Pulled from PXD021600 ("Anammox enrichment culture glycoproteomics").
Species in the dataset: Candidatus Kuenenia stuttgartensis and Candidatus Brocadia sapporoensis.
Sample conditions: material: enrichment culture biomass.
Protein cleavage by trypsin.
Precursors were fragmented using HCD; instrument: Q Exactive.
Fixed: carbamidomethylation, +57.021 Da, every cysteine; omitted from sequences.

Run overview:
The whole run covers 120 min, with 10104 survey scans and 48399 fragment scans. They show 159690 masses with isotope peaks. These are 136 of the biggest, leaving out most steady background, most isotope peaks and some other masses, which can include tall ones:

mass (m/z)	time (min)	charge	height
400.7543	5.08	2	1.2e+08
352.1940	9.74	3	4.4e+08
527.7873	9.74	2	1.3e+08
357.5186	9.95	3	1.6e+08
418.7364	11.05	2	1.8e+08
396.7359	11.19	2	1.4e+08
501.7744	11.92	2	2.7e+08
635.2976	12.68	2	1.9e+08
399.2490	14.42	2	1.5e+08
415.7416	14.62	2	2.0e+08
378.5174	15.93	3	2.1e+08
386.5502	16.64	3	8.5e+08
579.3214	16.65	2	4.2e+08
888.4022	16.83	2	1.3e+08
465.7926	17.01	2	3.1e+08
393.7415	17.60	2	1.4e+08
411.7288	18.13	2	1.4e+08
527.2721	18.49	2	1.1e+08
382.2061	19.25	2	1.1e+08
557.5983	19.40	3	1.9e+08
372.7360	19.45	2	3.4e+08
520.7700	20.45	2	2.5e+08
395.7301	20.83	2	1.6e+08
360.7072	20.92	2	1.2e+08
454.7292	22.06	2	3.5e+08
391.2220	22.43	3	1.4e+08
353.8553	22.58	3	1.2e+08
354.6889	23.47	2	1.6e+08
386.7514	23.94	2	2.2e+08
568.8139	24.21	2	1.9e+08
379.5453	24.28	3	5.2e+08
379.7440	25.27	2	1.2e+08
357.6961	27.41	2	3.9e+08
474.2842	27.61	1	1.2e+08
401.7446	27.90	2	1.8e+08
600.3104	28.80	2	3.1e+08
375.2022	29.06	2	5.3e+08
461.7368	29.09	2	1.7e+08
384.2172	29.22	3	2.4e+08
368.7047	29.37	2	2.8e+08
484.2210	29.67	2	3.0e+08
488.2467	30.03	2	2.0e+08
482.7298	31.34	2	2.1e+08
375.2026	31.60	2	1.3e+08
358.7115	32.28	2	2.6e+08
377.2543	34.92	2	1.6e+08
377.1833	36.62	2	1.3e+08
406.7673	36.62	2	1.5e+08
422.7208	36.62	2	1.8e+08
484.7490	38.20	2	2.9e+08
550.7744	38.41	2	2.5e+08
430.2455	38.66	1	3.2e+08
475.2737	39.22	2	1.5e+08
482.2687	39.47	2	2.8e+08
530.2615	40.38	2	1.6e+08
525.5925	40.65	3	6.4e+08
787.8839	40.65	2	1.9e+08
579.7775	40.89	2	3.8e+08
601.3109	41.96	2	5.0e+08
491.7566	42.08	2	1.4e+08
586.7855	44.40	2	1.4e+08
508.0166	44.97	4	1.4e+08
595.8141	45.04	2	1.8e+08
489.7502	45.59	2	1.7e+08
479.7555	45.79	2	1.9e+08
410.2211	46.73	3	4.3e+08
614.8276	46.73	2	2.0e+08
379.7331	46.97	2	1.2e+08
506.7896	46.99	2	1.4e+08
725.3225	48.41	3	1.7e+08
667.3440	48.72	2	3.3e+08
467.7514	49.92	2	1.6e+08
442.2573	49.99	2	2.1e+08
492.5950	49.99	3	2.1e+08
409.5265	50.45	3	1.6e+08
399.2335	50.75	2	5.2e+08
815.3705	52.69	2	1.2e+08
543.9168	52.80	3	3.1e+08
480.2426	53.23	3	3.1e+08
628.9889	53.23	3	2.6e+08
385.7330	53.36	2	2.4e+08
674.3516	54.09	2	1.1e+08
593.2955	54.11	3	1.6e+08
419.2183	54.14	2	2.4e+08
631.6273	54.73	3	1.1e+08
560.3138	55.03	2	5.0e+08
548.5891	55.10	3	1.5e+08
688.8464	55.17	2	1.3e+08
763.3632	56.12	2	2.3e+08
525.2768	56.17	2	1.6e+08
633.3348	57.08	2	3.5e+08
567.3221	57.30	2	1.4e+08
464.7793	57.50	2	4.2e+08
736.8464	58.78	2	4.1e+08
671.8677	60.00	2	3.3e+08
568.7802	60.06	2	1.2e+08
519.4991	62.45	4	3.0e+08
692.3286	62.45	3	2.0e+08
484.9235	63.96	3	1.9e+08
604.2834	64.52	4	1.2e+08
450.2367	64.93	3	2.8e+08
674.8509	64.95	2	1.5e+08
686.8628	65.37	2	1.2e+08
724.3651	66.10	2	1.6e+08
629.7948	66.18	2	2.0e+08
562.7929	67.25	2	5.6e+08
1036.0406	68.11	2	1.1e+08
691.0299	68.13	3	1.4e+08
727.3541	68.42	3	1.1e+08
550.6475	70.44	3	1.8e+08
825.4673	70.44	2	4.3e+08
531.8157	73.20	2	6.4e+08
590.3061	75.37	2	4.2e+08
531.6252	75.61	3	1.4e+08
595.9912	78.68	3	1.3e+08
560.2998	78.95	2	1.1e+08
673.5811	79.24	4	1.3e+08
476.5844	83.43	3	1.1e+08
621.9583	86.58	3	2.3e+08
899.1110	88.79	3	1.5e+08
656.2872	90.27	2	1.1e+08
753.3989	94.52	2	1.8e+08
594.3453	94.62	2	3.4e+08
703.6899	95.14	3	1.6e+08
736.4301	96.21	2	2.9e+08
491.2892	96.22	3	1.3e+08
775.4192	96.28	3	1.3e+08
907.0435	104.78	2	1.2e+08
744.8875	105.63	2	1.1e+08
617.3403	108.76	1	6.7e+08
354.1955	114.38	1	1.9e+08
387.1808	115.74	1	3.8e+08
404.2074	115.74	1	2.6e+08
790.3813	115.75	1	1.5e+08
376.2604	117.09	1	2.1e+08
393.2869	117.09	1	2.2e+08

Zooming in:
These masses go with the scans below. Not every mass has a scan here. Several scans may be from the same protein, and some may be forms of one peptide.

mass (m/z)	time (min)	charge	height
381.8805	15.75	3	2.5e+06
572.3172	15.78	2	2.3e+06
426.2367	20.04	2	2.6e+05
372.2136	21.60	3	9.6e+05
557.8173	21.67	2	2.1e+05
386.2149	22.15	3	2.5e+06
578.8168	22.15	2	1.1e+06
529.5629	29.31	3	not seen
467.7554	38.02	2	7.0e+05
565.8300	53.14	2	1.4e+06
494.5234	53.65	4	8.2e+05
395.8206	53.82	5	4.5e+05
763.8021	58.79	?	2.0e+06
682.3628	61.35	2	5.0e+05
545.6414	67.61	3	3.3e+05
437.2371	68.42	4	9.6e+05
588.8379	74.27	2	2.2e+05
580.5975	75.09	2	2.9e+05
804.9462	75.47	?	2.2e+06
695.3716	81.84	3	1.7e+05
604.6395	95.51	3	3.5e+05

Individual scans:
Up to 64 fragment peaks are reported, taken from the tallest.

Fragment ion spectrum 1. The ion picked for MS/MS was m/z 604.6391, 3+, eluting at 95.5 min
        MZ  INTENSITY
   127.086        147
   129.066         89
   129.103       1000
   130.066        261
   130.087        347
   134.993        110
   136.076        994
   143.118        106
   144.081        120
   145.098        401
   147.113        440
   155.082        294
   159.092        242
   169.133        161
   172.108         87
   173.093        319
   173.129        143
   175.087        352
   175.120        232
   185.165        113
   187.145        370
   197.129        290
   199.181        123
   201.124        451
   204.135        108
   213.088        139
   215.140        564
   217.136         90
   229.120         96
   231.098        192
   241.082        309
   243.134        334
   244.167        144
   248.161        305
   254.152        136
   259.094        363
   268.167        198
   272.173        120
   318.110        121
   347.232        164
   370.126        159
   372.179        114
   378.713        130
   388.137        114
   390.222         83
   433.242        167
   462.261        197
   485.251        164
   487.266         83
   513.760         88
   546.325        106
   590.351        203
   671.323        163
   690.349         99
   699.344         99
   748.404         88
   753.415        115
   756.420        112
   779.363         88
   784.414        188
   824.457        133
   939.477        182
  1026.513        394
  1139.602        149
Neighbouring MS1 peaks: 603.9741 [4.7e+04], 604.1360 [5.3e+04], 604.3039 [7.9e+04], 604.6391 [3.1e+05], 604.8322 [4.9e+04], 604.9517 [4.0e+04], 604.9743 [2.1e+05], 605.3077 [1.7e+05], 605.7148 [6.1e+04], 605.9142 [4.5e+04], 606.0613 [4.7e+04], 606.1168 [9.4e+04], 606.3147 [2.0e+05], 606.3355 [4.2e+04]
Match: ATLEEELSDAYKDVTK
Conf.: 0.99
Peak identities: {"147.113": "y1", "248.161": "y2", "347.232": "y3", "462.261": "y4", "590.351": "y5", "753.415": "y6", "824.457": "y7", "939.477": "y8", "1026.513": "y9", "513.760": "y9^2", "1139.602": "y10", "699.344": "y12^2", "173.093": "b2", "129.103": "y1-18", "130.087": "y1-17", "690.349": "y12-18^2", "155.082": "b2-18", "268.167": "b3-18", "145.098": "a2", "370.126": "int. EEE-18", "372.179": "int. LEE", "388.137": "int. EEE", "136.076": "immonium Y"}

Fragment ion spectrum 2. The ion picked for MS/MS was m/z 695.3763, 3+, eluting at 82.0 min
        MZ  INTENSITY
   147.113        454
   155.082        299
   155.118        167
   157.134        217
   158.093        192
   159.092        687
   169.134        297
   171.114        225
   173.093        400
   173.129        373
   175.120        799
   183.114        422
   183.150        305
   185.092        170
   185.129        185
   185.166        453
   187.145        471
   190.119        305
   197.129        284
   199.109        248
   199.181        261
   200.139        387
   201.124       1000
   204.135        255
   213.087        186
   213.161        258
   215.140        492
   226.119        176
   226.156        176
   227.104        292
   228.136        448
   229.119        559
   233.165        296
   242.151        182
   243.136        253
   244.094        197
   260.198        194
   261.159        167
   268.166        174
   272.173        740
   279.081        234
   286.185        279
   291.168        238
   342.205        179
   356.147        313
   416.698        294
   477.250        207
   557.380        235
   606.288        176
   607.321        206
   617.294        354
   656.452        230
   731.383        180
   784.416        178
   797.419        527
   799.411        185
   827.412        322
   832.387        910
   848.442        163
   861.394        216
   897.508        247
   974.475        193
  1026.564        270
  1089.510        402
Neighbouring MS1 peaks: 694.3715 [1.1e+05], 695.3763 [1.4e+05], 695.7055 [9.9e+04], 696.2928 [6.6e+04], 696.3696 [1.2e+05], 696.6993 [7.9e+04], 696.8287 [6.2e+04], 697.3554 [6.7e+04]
Match: VKQQLSNLDLIPEEWSGK
Conf.: 0.90
Peak identities: {"147.113": "y1", "204.135": "y2", "291.168": "y3", "477.250": "y4", "606.288": "y5", "832.387": "y7", "416.698": "y7^2", "1026.564": "b9", "159.092": "immonium W"}

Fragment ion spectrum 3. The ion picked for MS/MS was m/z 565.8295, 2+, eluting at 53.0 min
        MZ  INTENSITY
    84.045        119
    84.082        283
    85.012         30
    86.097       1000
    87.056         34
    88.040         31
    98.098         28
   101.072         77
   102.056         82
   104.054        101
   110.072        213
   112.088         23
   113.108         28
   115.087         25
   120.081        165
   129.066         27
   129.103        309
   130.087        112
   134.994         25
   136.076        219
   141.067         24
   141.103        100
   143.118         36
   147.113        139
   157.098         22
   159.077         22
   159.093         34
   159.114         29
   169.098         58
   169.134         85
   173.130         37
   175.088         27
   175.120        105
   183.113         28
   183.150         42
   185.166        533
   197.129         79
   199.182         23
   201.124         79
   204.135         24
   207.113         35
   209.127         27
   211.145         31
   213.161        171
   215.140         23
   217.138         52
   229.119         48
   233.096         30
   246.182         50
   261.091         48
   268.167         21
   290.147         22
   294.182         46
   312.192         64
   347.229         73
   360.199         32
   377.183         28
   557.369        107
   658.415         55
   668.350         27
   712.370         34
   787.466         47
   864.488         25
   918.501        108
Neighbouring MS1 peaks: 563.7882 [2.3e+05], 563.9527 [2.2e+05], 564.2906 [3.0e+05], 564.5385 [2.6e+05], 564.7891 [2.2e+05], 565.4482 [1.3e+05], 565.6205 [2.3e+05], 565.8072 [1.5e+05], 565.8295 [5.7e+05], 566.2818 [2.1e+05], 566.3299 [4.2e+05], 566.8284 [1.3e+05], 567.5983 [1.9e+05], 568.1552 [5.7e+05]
Match: VIMETPITVK
Conf.: 0.99
Peak identities: {"147.113": "y1", "246.182": "y2", "347.229": "y3", "557.369": "y5", "658.415": "y6", "787.466": "y7", "918.501": "y8", "213.161": "b2", "129.103": "y1-18", "130.087": "y1-17", "185.166": "a2", "173.130": "int. TV-28", "183.113": "int. TV-18", "183.150": "int. PI-28", "197.129": "int. IT-18", "201.124": "int. TV", "211.145": "int. PI", "215.140": "int. IT", "233.096": "int. ME-28", "261.091": "int. ME", "294.182": "int. TPI-18", "312.192": "int. TPI", "84.045": "immonium E-18", "84.082": "immonium K-17", "86.097": "immonium L/I", "102.056": "immonium E", "104.054": "immonium M"}

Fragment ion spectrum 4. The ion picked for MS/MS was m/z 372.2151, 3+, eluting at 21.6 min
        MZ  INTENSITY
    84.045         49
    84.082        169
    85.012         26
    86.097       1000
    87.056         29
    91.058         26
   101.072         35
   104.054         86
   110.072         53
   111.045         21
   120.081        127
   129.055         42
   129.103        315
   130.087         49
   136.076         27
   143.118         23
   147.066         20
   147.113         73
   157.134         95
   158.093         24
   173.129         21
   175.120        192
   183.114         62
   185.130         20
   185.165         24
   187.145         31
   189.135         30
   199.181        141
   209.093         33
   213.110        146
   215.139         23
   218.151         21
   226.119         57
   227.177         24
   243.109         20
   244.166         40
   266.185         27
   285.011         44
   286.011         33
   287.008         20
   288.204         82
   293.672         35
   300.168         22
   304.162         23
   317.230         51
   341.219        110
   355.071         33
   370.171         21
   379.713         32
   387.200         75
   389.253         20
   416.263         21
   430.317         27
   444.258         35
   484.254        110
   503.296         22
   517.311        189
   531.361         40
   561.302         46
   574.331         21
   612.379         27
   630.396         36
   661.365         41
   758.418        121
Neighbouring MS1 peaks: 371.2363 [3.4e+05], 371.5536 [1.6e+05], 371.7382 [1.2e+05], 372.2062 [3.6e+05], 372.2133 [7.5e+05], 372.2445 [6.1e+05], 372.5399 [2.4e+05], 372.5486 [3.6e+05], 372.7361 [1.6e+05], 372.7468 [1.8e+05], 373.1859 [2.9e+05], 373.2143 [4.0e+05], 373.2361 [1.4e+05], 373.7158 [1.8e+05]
Match: IDKPSANTLR
Conf.: 0.99
Peak identities: {"175.120": "y1", "288.204": "y2", "389.253": "y3", "503.296": "y4", "574.331": "y5", "661.365": "y6", "758.418": "y7", "379.713": "y7^2", "158.093": "y1-17", "370.171": "int. PSAN", "84.082": "immonium K-17", "86.097": "immonium L/I", "87.056": "immonium N"}

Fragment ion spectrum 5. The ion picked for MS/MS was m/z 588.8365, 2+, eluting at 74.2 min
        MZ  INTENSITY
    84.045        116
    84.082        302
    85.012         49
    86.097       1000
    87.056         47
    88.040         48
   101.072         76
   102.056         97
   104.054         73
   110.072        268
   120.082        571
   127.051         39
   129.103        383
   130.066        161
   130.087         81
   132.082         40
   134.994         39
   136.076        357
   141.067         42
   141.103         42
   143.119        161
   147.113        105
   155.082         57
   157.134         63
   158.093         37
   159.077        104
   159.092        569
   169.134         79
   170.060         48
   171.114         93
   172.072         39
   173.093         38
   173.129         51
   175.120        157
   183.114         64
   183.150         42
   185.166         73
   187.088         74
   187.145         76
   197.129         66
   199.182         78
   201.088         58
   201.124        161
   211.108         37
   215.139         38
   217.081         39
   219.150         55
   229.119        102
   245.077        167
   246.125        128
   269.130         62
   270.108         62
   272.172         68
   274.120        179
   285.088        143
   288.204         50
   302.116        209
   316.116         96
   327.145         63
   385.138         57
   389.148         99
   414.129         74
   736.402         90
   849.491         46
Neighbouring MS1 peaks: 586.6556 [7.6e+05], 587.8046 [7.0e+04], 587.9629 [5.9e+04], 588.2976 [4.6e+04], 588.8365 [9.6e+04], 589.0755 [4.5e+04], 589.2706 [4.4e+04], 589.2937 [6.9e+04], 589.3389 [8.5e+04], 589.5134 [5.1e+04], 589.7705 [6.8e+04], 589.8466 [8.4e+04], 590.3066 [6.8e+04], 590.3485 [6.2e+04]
Match: EVVLGYVEIR
Conf.: 0.95
Peak identities: {"175.120": "y1", "288.204": "y2", "736.402": "y6", "849.491": "y7", "229.119": "b2", "158.093": "y1-17", "211.108": "b2-18", "102.056": "a1", "201.124": "a2", "84.045": "immonium E-18", "86.097": "immonium L/I", "136.076": "immonium Y"}

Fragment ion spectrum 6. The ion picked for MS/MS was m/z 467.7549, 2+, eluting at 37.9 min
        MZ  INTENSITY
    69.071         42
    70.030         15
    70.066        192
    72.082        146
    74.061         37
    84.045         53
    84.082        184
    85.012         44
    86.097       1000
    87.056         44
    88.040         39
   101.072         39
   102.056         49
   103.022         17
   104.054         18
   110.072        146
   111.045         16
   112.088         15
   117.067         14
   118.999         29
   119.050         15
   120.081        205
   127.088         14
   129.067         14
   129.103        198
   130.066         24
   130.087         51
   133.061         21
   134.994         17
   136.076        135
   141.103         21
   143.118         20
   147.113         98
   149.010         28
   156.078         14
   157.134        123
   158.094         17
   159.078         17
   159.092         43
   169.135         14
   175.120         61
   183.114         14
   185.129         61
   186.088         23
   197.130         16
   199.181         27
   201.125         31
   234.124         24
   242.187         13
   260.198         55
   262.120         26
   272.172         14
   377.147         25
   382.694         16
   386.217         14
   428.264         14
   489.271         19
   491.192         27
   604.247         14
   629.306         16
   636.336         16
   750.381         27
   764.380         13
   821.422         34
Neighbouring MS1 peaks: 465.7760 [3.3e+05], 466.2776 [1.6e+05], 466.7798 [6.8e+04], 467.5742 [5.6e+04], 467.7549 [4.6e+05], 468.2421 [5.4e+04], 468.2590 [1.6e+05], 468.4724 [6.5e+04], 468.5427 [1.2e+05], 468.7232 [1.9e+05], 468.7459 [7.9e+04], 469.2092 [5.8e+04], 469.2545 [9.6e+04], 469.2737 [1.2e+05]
Match: IANFNDIK
Conf.: 0.99
Peak identities: {"147.113": "y1", "260.198": "y2", "489.271": "y4", "636.336": "y5", "750.381": "y6", "821.422": "y7", "185.129": "b2", "129.103": "y1-18", "130.087": "y1-17", "242.187": "y2-18", "157.134": "a2", "158.094": "int. AN-28", "186.088": "int. AN", "234.124": "int. NF-28", "262.120": "int. NF", "377.147": "int. FND", "491.192": "int. NFND", "84.082": "immonium K-17", "86.097": "immonium L/I", "87.056": "immonium N", "88.040": "immonium D", "120.081": "immonium F"}

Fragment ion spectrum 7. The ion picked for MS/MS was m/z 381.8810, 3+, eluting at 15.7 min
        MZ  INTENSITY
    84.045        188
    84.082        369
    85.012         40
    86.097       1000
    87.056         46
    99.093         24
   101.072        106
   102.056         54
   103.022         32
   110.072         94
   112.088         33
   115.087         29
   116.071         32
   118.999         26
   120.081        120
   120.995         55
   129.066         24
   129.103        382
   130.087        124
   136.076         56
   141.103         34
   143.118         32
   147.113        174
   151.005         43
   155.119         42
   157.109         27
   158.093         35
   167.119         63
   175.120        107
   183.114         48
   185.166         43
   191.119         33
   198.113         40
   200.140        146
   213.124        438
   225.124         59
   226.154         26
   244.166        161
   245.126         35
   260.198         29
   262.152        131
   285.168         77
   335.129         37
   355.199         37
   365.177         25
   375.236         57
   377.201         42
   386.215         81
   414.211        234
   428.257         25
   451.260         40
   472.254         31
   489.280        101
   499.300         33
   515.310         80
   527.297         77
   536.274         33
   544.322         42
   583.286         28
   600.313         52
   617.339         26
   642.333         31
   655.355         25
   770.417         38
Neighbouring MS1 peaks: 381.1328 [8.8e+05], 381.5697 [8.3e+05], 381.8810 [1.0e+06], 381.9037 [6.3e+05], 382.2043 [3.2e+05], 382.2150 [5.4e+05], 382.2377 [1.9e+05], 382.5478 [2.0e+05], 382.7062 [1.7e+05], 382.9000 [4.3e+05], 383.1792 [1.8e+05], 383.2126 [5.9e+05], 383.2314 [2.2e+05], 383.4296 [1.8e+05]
Match: RQELQNISR
Conf.: 0.99
Peak identities: {"175.120": "y1", "262.152": "y2", "375.236": "y3", "489.280": "y4", "617.339": "y5", "285.168": "b2", "414.211": "b3", "527.297": "b4", "655.355": "b5", "157.109": "y1-18", "158.093": "y1-17", "245.126": "y2-17", "472.254": "y4-17", "600.313": "y5-17", "386.215": "a3", "499.300": "a4", "84.045": "immonium E-18", "86.097": "immonium L/I", "87.056": "immonium N", "101.072": "immonium Q", "102.056": "immonium E", "112.088": "immonium R-17"}

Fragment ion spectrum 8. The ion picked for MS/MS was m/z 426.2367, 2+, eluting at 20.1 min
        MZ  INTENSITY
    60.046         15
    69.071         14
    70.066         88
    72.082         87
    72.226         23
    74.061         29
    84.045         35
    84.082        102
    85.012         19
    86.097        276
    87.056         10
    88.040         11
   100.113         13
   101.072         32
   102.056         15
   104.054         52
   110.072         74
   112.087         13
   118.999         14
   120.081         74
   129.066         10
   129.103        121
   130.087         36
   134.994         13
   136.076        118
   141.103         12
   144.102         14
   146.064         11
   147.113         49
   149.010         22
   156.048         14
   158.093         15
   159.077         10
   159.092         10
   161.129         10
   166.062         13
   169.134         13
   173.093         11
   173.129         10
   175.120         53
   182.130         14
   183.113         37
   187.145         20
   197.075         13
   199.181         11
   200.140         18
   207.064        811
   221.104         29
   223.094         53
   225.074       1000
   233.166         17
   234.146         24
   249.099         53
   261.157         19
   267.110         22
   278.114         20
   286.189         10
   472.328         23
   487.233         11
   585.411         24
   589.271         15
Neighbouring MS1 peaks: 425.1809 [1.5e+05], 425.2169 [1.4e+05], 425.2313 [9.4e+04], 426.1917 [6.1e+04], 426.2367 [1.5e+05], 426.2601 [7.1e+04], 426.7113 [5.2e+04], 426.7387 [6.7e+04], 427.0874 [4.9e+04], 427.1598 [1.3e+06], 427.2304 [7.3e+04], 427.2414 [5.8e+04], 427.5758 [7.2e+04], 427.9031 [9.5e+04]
Match: not identified

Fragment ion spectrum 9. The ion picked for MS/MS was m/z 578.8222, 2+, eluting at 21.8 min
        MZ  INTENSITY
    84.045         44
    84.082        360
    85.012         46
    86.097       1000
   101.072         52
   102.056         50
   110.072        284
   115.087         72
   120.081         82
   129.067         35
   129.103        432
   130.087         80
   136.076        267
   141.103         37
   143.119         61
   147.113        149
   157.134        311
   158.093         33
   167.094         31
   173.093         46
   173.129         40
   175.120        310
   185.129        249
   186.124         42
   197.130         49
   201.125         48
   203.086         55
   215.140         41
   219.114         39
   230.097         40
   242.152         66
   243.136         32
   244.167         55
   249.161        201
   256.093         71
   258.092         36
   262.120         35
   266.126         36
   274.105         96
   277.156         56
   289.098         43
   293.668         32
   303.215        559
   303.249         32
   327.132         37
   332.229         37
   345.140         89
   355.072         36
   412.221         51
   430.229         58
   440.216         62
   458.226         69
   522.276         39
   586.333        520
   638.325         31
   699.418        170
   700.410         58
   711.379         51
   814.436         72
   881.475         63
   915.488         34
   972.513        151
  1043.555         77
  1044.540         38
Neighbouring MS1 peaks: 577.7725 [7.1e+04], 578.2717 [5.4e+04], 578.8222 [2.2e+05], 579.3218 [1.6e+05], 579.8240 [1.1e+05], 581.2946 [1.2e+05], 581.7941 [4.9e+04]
Match: IAGTDIPADKR
Conf.: 0.99
Peak identities: {"175.120": "y1", "303.215": "y2", "586.333": "y5", "293.668": "y5^2", "699.418": "y6", "814.436": "y7", "915.488": "y8", "972.513": "y9", "1043.555": "y10", "522.276": "y10^2", "185.129": "b2", "242.152": "b3", "458.226": "b5", "158.093": "y1-17", "440.216": "b5-18", "157.134": "a2", "430.229": "a5", "101.072": "int. AG-28", "129.067": "int. AG", "256.093": "int. GTD-18", "274.105": "int. GTD", "345.140": "int. AGTD", "412.221": "int. PADK", "84.082": "immonium K-17", "86.097": "immonium L/I"}

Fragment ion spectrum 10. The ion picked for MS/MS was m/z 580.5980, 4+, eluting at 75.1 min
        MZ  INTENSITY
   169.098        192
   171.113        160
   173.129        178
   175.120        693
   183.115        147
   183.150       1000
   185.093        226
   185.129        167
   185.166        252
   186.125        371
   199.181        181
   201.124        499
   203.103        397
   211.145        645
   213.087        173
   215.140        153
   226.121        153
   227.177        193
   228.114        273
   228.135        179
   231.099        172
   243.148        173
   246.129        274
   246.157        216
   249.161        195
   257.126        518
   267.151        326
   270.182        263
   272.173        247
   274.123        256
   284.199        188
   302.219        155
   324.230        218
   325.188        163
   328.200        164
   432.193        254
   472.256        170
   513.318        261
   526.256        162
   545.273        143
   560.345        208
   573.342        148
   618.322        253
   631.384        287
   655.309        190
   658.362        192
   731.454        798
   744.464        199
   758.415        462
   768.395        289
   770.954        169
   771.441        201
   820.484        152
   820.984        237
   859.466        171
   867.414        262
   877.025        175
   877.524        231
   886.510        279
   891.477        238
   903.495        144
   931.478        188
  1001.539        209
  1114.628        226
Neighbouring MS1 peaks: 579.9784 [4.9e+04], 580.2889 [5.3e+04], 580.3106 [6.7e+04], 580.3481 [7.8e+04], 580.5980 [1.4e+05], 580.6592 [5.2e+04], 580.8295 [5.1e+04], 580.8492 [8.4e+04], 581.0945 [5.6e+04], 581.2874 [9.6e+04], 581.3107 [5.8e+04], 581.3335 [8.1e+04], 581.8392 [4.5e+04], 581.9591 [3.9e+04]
Match: AANVPIIVAINKIDKPSANTLR with an M+1 precursor
Conf.: 0.90
Peak identities: {"175.120": "y1", "758.415": "y7", "886.510": "y8", "1001.539": "y9", "1114.628": "y10", "770.954": "y14^2", "820.484": "y15^2", "877.025": "y16^2", "257.126": "b3", "186.125": "y3-18^2", "243.148": "y4-18^2", "284.199": "int. IVA", "324.230": "int. PII", "820.984": "y15^2 iso1", "877.524": "y16^2 iso1"}

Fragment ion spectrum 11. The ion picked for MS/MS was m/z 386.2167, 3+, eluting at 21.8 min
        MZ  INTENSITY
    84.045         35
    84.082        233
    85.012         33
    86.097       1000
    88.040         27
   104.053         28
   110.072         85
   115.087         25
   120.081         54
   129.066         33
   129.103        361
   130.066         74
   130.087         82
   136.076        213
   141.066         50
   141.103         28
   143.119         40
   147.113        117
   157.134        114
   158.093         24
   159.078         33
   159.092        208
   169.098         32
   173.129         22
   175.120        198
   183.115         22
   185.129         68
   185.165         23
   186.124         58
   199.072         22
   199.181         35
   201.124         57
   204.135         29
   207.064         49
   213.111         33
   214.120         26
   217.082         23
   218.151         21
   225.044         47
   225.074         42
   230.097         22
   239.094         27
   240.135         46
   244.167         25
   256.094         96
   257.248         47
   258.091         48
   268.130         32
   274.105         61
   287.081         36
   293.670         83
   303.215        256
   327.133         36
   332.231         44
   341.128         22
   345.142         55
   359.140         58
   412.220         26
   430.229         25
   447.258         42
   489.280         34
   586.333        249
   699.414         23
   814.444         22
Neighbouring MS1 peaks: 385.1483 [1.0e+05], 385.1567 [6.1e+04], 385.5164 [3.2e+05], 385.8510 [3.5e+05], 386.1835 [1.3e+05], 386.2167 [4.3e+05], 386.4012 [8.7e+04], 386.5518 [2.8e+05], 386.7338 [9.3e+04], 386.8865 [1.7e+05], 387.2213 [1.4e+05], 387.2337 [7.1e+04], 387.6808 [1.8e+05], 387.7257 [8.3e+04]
Same neutral mass as scan 9, at another charge and at about the same time. Recurring here: scan 9's b2, y1, y2, y5, y5^2, y6 and y7.
Match: IAGTDIPADKR
Conf.: 0.99
Peak identities: {"175.120": "y1", "303.215": "y2", "489.280": "y4", "586.333": "y5", "293.670": "y5^2", "699.414": "y6", "814.444": "y7", "185.129": "b2", "158.093": "y1-17", "157.134": "a2", "129.066": "int. AG", "141.066": "int. GT-18", "141.103": "int. PA-28", "159.078": "int. GT", "169.098": "int. PA", "199.072": "int. TD-18", "217.082": "int. TD", "256.094": "int. GTD-18", "274.105": "int. GTD", "345.142": "int. AGTD", "412.220": "int. PADK", "84.082": "immonium K-17", "86.097": "immonium L/I", "88.040": "immonium D"}

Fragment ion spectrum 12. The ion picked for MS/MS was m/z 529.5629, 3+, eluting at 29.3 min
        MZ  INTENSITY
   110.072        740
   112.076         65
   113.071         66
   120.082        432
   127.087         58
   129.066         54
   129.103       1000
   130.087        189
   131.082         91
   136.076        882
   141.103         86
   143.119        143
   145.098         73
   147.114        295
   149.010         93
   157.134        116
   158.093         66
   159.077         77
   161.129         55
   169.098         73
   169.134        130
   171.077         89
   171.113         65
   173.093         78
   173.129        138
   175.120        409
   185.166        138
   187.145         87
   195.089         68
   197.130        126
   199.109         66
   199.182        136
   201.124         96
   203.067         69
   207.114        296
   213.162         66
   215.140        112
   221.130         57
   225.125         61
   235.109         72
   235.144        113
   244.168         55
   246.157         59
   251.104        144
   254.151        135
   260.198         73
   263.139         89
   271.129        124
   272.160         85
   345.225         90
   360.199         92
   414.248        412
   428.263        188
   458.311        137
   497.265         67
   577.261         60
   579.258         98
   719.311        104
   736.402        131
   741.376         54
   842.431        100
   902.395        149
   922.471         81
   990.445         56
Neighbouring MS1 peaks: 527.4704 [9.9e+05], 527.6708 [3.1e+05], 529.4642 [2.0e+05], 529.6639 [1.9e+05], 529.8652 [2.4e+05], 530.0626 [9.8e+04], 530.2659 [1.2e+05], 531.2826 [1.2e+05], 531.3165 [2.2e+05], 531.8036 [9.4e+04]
Match: AYSDTFGSTCHGAGR
Conf.: 0.90
Peak identities: {"175.120": "y1", "360.199": "y4", "497.265": "y5", "902.395": "y9", "235.109": "b2", "158.093": "y1-17", "207.114": "a2", "110.072": "immonium H", "120.082": "immonium F", "136.076": "immonium Y"}

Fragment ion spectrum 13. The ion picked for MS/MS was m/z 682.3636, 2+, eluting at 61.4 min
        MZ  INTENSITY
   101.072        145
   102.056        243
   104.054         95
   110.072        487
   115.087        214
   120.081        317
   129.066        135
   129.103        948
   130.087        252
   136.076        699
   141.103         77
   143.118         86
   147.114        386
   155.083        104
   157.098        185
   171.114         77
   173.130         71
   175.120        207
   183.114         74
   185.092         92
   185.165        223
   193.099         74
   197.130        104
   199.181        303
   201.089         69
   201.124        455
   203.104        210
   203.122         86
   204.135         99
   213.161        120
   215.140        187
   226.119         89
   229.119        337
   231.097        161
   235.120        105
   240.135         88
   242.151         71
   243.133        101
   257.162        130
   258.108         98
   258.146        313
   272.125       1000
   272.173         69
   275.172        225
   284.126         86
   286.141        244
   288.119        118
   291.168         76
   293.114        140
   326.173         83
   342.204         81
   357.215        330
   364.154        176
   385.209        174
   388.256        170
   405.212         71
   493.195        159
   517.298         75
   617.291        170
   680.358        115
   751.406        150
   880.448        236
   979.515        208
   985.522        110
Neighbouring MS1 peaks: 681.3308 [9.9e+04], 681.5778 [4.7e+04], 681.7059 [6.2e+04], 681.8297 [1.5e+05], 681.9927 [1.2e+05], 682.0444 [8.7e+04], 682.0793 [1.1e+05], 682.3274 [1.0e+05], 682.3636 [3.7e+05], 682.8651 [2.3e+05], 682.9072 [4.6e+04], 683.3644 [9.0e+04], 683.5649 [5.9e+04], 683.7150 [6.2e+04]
Match: VGDIVEAYEIQK
Conf.: 0.99
Peak identities: {"147.114": "y1", "275.172": "y2", "388.256": "y3", "517.298": "y4", "680.358": "y5", "751.406": "y6", "880.448": "y7", "979.515": "y8", "157.098": "b2", "272.125": "b3", "385.209": "b4", "130.087": "y1-17", "257.162": "y2-18", "258.146": "y2-17", "129.103": "a2", "357.215": "a4", "185.165": "int. IV-28", "201.089": "int. EA", "201.124": "int. DI-28", "213.161": "int. IV", "215.140": "int. EI-28", "229.119": "int. DI", "242.151": "int. IQ", "243.133": "int. EI", "286.141": "int. GDI", "293.114": "int. YE", "342.204": "int. IVE", "364.154": "int. EAY", "493.195": "int. EAYE", "101.072": "immonium Q", "102.056": "immonium E", "136.076": "immonium Y"}

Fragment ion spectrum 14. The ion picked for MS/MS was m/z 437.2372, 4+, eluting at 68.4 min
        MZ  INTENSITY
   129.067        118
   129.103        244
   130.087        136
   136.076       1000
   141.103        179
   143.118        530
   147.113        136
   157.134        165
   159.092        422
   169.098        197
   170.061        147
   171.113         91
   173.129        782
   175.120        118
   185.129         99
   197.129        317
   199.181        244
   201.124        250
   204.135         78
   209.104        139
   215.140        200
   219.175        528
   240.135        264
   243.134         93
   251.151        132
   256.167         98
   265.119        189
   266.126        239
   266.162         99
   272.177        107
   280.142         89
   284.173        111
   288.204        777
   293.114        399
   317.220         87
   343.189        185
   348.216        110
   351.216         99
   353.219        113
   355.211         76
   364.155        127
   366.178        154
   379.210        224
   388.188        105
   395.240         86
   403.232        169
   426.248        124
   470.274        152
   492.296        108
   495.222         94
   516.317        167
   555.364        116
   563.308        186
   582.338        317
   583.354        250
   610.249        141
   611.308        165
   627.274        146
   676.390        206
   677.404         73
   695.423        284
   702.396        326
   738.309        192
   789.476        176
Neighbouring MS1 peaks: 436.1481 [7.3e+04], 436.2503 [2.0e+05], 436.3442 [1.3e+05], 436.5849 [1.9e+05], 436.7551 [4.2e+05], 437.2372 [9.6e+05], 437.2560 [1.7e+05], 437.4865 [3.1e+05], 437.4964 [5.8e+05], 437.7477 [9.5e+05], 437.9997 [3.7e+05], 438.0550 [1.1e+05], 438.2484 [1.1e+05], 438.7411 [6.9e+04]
Match: DLHEDQLSILGAHIGK
Conf.: 0.99
Peak identities: {"147.113": "y1", "204.135": "y2", "317.220": "y3", "582.338": "y6", "695.423": "y7", "348.216": "y7^2", "366.178": "b3", "495.222": "b4", "610.249": "b5", "738.309": "b6", "611.308": "b11^2", "129.103": "y1-18", "130.087": "y1-17", "201.124": "a2"}
Probable second peptide in the scan: EIYEAPAAIILHAAHK (4+), giving b2 243.134, y2 284.173, y3 355.211, y4 426.248, y5 563.308, y6 676.390, y7 789.476

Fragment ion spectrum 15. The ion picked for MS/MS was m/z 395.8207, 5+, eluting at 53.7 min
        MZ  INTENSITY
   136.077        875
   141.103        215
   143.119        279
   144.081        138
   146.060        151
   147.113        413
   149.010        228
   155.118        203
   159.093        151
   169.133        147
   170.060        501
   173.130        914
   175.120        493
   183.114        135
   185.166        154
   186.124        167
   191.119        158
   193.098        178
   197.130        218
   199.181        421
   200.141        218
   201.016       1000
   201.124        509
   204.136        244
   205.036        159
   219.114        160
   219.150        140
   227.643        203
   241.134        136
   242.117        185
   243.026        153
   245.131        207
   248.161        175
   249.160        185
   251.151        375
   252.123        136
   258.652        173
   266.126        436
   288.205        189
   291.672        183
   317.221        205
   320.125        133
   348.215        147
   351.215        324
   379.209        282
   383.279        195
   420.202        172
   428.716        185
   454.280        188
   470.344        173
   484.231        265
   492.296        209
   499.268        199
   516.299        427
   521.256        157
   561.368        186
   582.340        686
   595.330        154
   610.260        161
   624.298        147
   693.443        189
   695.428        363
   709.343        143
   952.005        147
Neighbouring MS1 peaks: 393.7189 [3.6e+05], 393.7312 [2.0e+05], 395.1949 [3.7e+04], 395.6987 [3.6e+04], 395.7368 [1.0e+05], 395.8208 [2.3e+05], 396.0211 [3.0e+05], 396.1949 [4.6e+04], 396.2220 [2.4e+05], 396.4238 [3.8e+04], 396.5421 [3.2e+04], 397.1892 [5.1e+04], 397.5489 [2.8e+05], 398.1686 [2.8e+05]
Relative to scan 14, this peptide measures about 229.15 Da heavier. Shared peaks include scan 14's y1, y2, y3, y6, y7 and y7^2. Moved by the same mass: scan 14's b3 to 595.330 (b5 here).
Match: TKDLHEDQLSILGAHIGK
Conf.: 0.99
Peak identities: {"147.113": "y1", "204.136": "y2", "317.221": "y3", "454.280": "y4", "227.643": "y4^2", "582.340": "y6", "291.672": "y6^2", "695.428": "y7", "348.215": "y7^2", "595.330": "b5", "420.202": "b7^2", "484.231": "b8^2", "186.124": "y2-18"}

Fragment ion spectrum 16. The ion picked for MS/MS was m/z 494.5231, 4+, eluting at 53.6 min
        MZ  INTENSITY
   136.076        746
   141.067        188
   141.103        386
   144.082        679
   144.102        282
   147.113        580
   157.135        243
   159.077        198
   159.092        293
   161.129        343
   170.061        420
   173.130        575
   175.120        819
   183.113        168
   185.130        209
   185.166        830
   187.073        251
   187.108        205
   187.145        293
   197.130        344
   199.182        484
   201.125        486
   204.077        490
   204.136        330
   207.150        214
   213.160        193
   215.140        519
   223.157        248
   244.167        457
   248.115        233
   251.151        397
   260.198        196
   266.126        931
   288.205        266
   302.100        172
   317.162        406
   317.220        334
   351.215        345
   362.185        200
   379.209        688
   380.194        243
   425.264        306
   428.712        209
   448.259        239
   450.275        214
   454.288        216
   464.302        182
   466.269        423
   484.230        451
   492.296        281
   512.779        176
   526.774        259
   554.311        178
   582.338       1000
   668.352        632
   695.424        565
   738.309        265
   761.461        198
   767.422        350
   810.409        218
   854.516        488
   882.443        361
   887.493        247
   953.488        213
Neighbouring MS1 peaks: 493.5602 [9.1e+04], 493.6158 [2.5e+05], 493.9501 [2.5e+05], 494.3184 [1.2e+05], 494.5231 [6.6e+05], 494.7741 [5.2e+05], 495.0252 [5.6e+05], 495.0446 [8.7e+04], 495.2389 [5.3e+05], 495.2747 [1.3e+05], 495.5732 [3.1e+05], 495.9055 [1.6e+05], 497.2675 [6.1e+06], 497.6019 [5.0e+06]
Same neutral mass as scan 15, at another charge and at about the same time. Recurring here: that scan's b8^2, y1, y2, y3, y6 and y7.
Match: TKDLHEDQLSILGAHIGK
Conf.: 0.90
Peak identities: {"147.113": "y1", "204.136": "y2", "317.220": "y3", "582.338": "y6", "695.424": "y7", "484.230": "b8^2", "187.108": "y2-17"}

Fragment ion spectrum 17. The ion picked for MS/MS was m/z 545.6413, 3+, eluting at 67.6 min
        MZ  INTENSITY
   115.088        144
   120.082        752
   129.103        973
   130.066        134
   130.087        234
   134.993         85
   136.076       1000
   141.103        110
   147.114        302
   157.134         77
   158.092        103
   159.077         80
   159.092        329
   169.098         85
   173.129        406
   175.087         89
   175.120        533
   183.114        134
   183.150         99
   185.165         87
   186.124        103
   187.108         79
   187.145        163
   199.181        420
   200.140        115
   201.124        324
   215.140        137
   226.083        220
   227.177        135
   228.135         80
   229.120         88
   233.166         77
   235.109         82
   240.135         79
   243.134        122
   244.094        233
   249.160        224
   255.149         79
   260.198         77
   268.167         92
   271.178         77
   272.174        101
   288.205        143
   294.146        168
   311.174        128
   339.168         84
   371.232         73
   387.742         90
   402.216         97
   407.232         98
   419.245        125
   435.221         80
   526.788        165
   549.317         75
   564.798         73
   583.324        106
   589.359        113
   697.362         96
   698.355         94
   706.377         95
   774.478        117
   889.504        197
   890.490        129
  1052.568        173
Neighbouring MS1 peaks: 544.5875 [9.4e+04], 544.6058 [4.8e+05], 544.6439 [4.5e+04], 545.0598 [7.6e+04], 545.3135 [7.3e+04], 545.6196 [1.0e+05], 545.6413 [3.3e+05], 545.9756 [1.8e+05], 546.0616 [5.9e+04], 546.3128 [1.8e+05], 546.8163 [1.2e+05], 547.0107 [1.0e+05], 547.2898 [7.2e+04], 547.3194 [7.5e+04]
Match: ENIIIYDGKLESLK
Conf.: 0.99
Peak identities: {"147.114": "y1", "260.198": "y2", "589.359": "y5", "774.478": "y7", "387.742": "y7^2", "889.504": "y8", "1052.568": "y9", "526.788": "y9^2", "244.094": "b2", "129.103": "y1-18", "130.087": "y1-17", "226.083": "b2-18", "339.168": "b3-18", "371.232": "int. KLE", "136.076": "immonium Y"}

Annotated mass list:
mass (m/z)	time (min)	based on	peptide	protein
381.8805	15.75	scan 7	RQELQNISR	rpsM
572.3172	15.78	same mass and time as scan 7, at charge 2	RQELQNISR	rpsM
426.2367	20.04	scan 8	unknown	-
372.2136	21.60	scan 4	IDKPSANTLR	infB
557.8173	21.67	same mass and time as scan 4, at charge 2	IDKPSANTLR	infB
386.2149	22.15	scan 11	IAGTDIPADKR	rpsM
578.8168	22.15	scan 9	IAGTDIPADKR	rpsM
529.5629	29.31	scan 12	AYSDTFGSTCHGAGR	rtcB
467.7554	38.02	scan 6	IANFNDIK	infB
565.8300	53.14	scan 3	VIMETPITVK	infB
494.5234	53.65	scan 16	TKDLHEDQLSILGAHIGK	rpsM
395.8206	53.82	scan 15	TKDLHEDQLSILGAHIGK	rpsM
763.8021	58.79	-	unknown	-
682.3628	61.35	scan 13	VGDIVEAYEIQK	infB
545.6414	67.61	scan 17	ENIIIYDGKLESLK	infB
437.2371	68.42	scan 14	DLHEDQLSILGAHIGK	rpsM
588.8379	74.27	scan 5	EVVLGYVEIR	infB
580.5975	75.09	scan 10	AANVPIIVAINKIDKPSANTLR with an M+1 precursor	infB
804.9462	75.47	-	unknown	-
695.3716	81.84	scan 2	VKQQLSNLDLIPEEWSGK	infB
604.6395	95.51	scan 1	ATLEEELSDAYKDVTK	rtcB

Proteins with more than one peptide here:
- Scans 1 and 12: 2 peptides of tRNA-splicing ligase RtcB (rtcB, Q1PY19, Kuenenia stuttgartiensis). These scans cover residues 396-410 and 443-458 of its 483 residues.
- Scans 2, 3, 4, 5, 6, 10, 13 and 17: 8 peptides of Translation initiation factor IF-2 (infB, Q1Q1G5, Kuenenia stuttgartiensis). These scans cover residues 157-166, 339-378, 643-652, 684-697 and 716-735 of its 742 residues.
- Scans 7, 9, 11, 14, 15 and 16: 4 peptides of Small ribosomal subunit protein uS13 (rpsM, Q1Q172, Kuenenia stuttgartiensis). These scans cover residues 4-14, 45-62 and 72-80 of its 127 residues.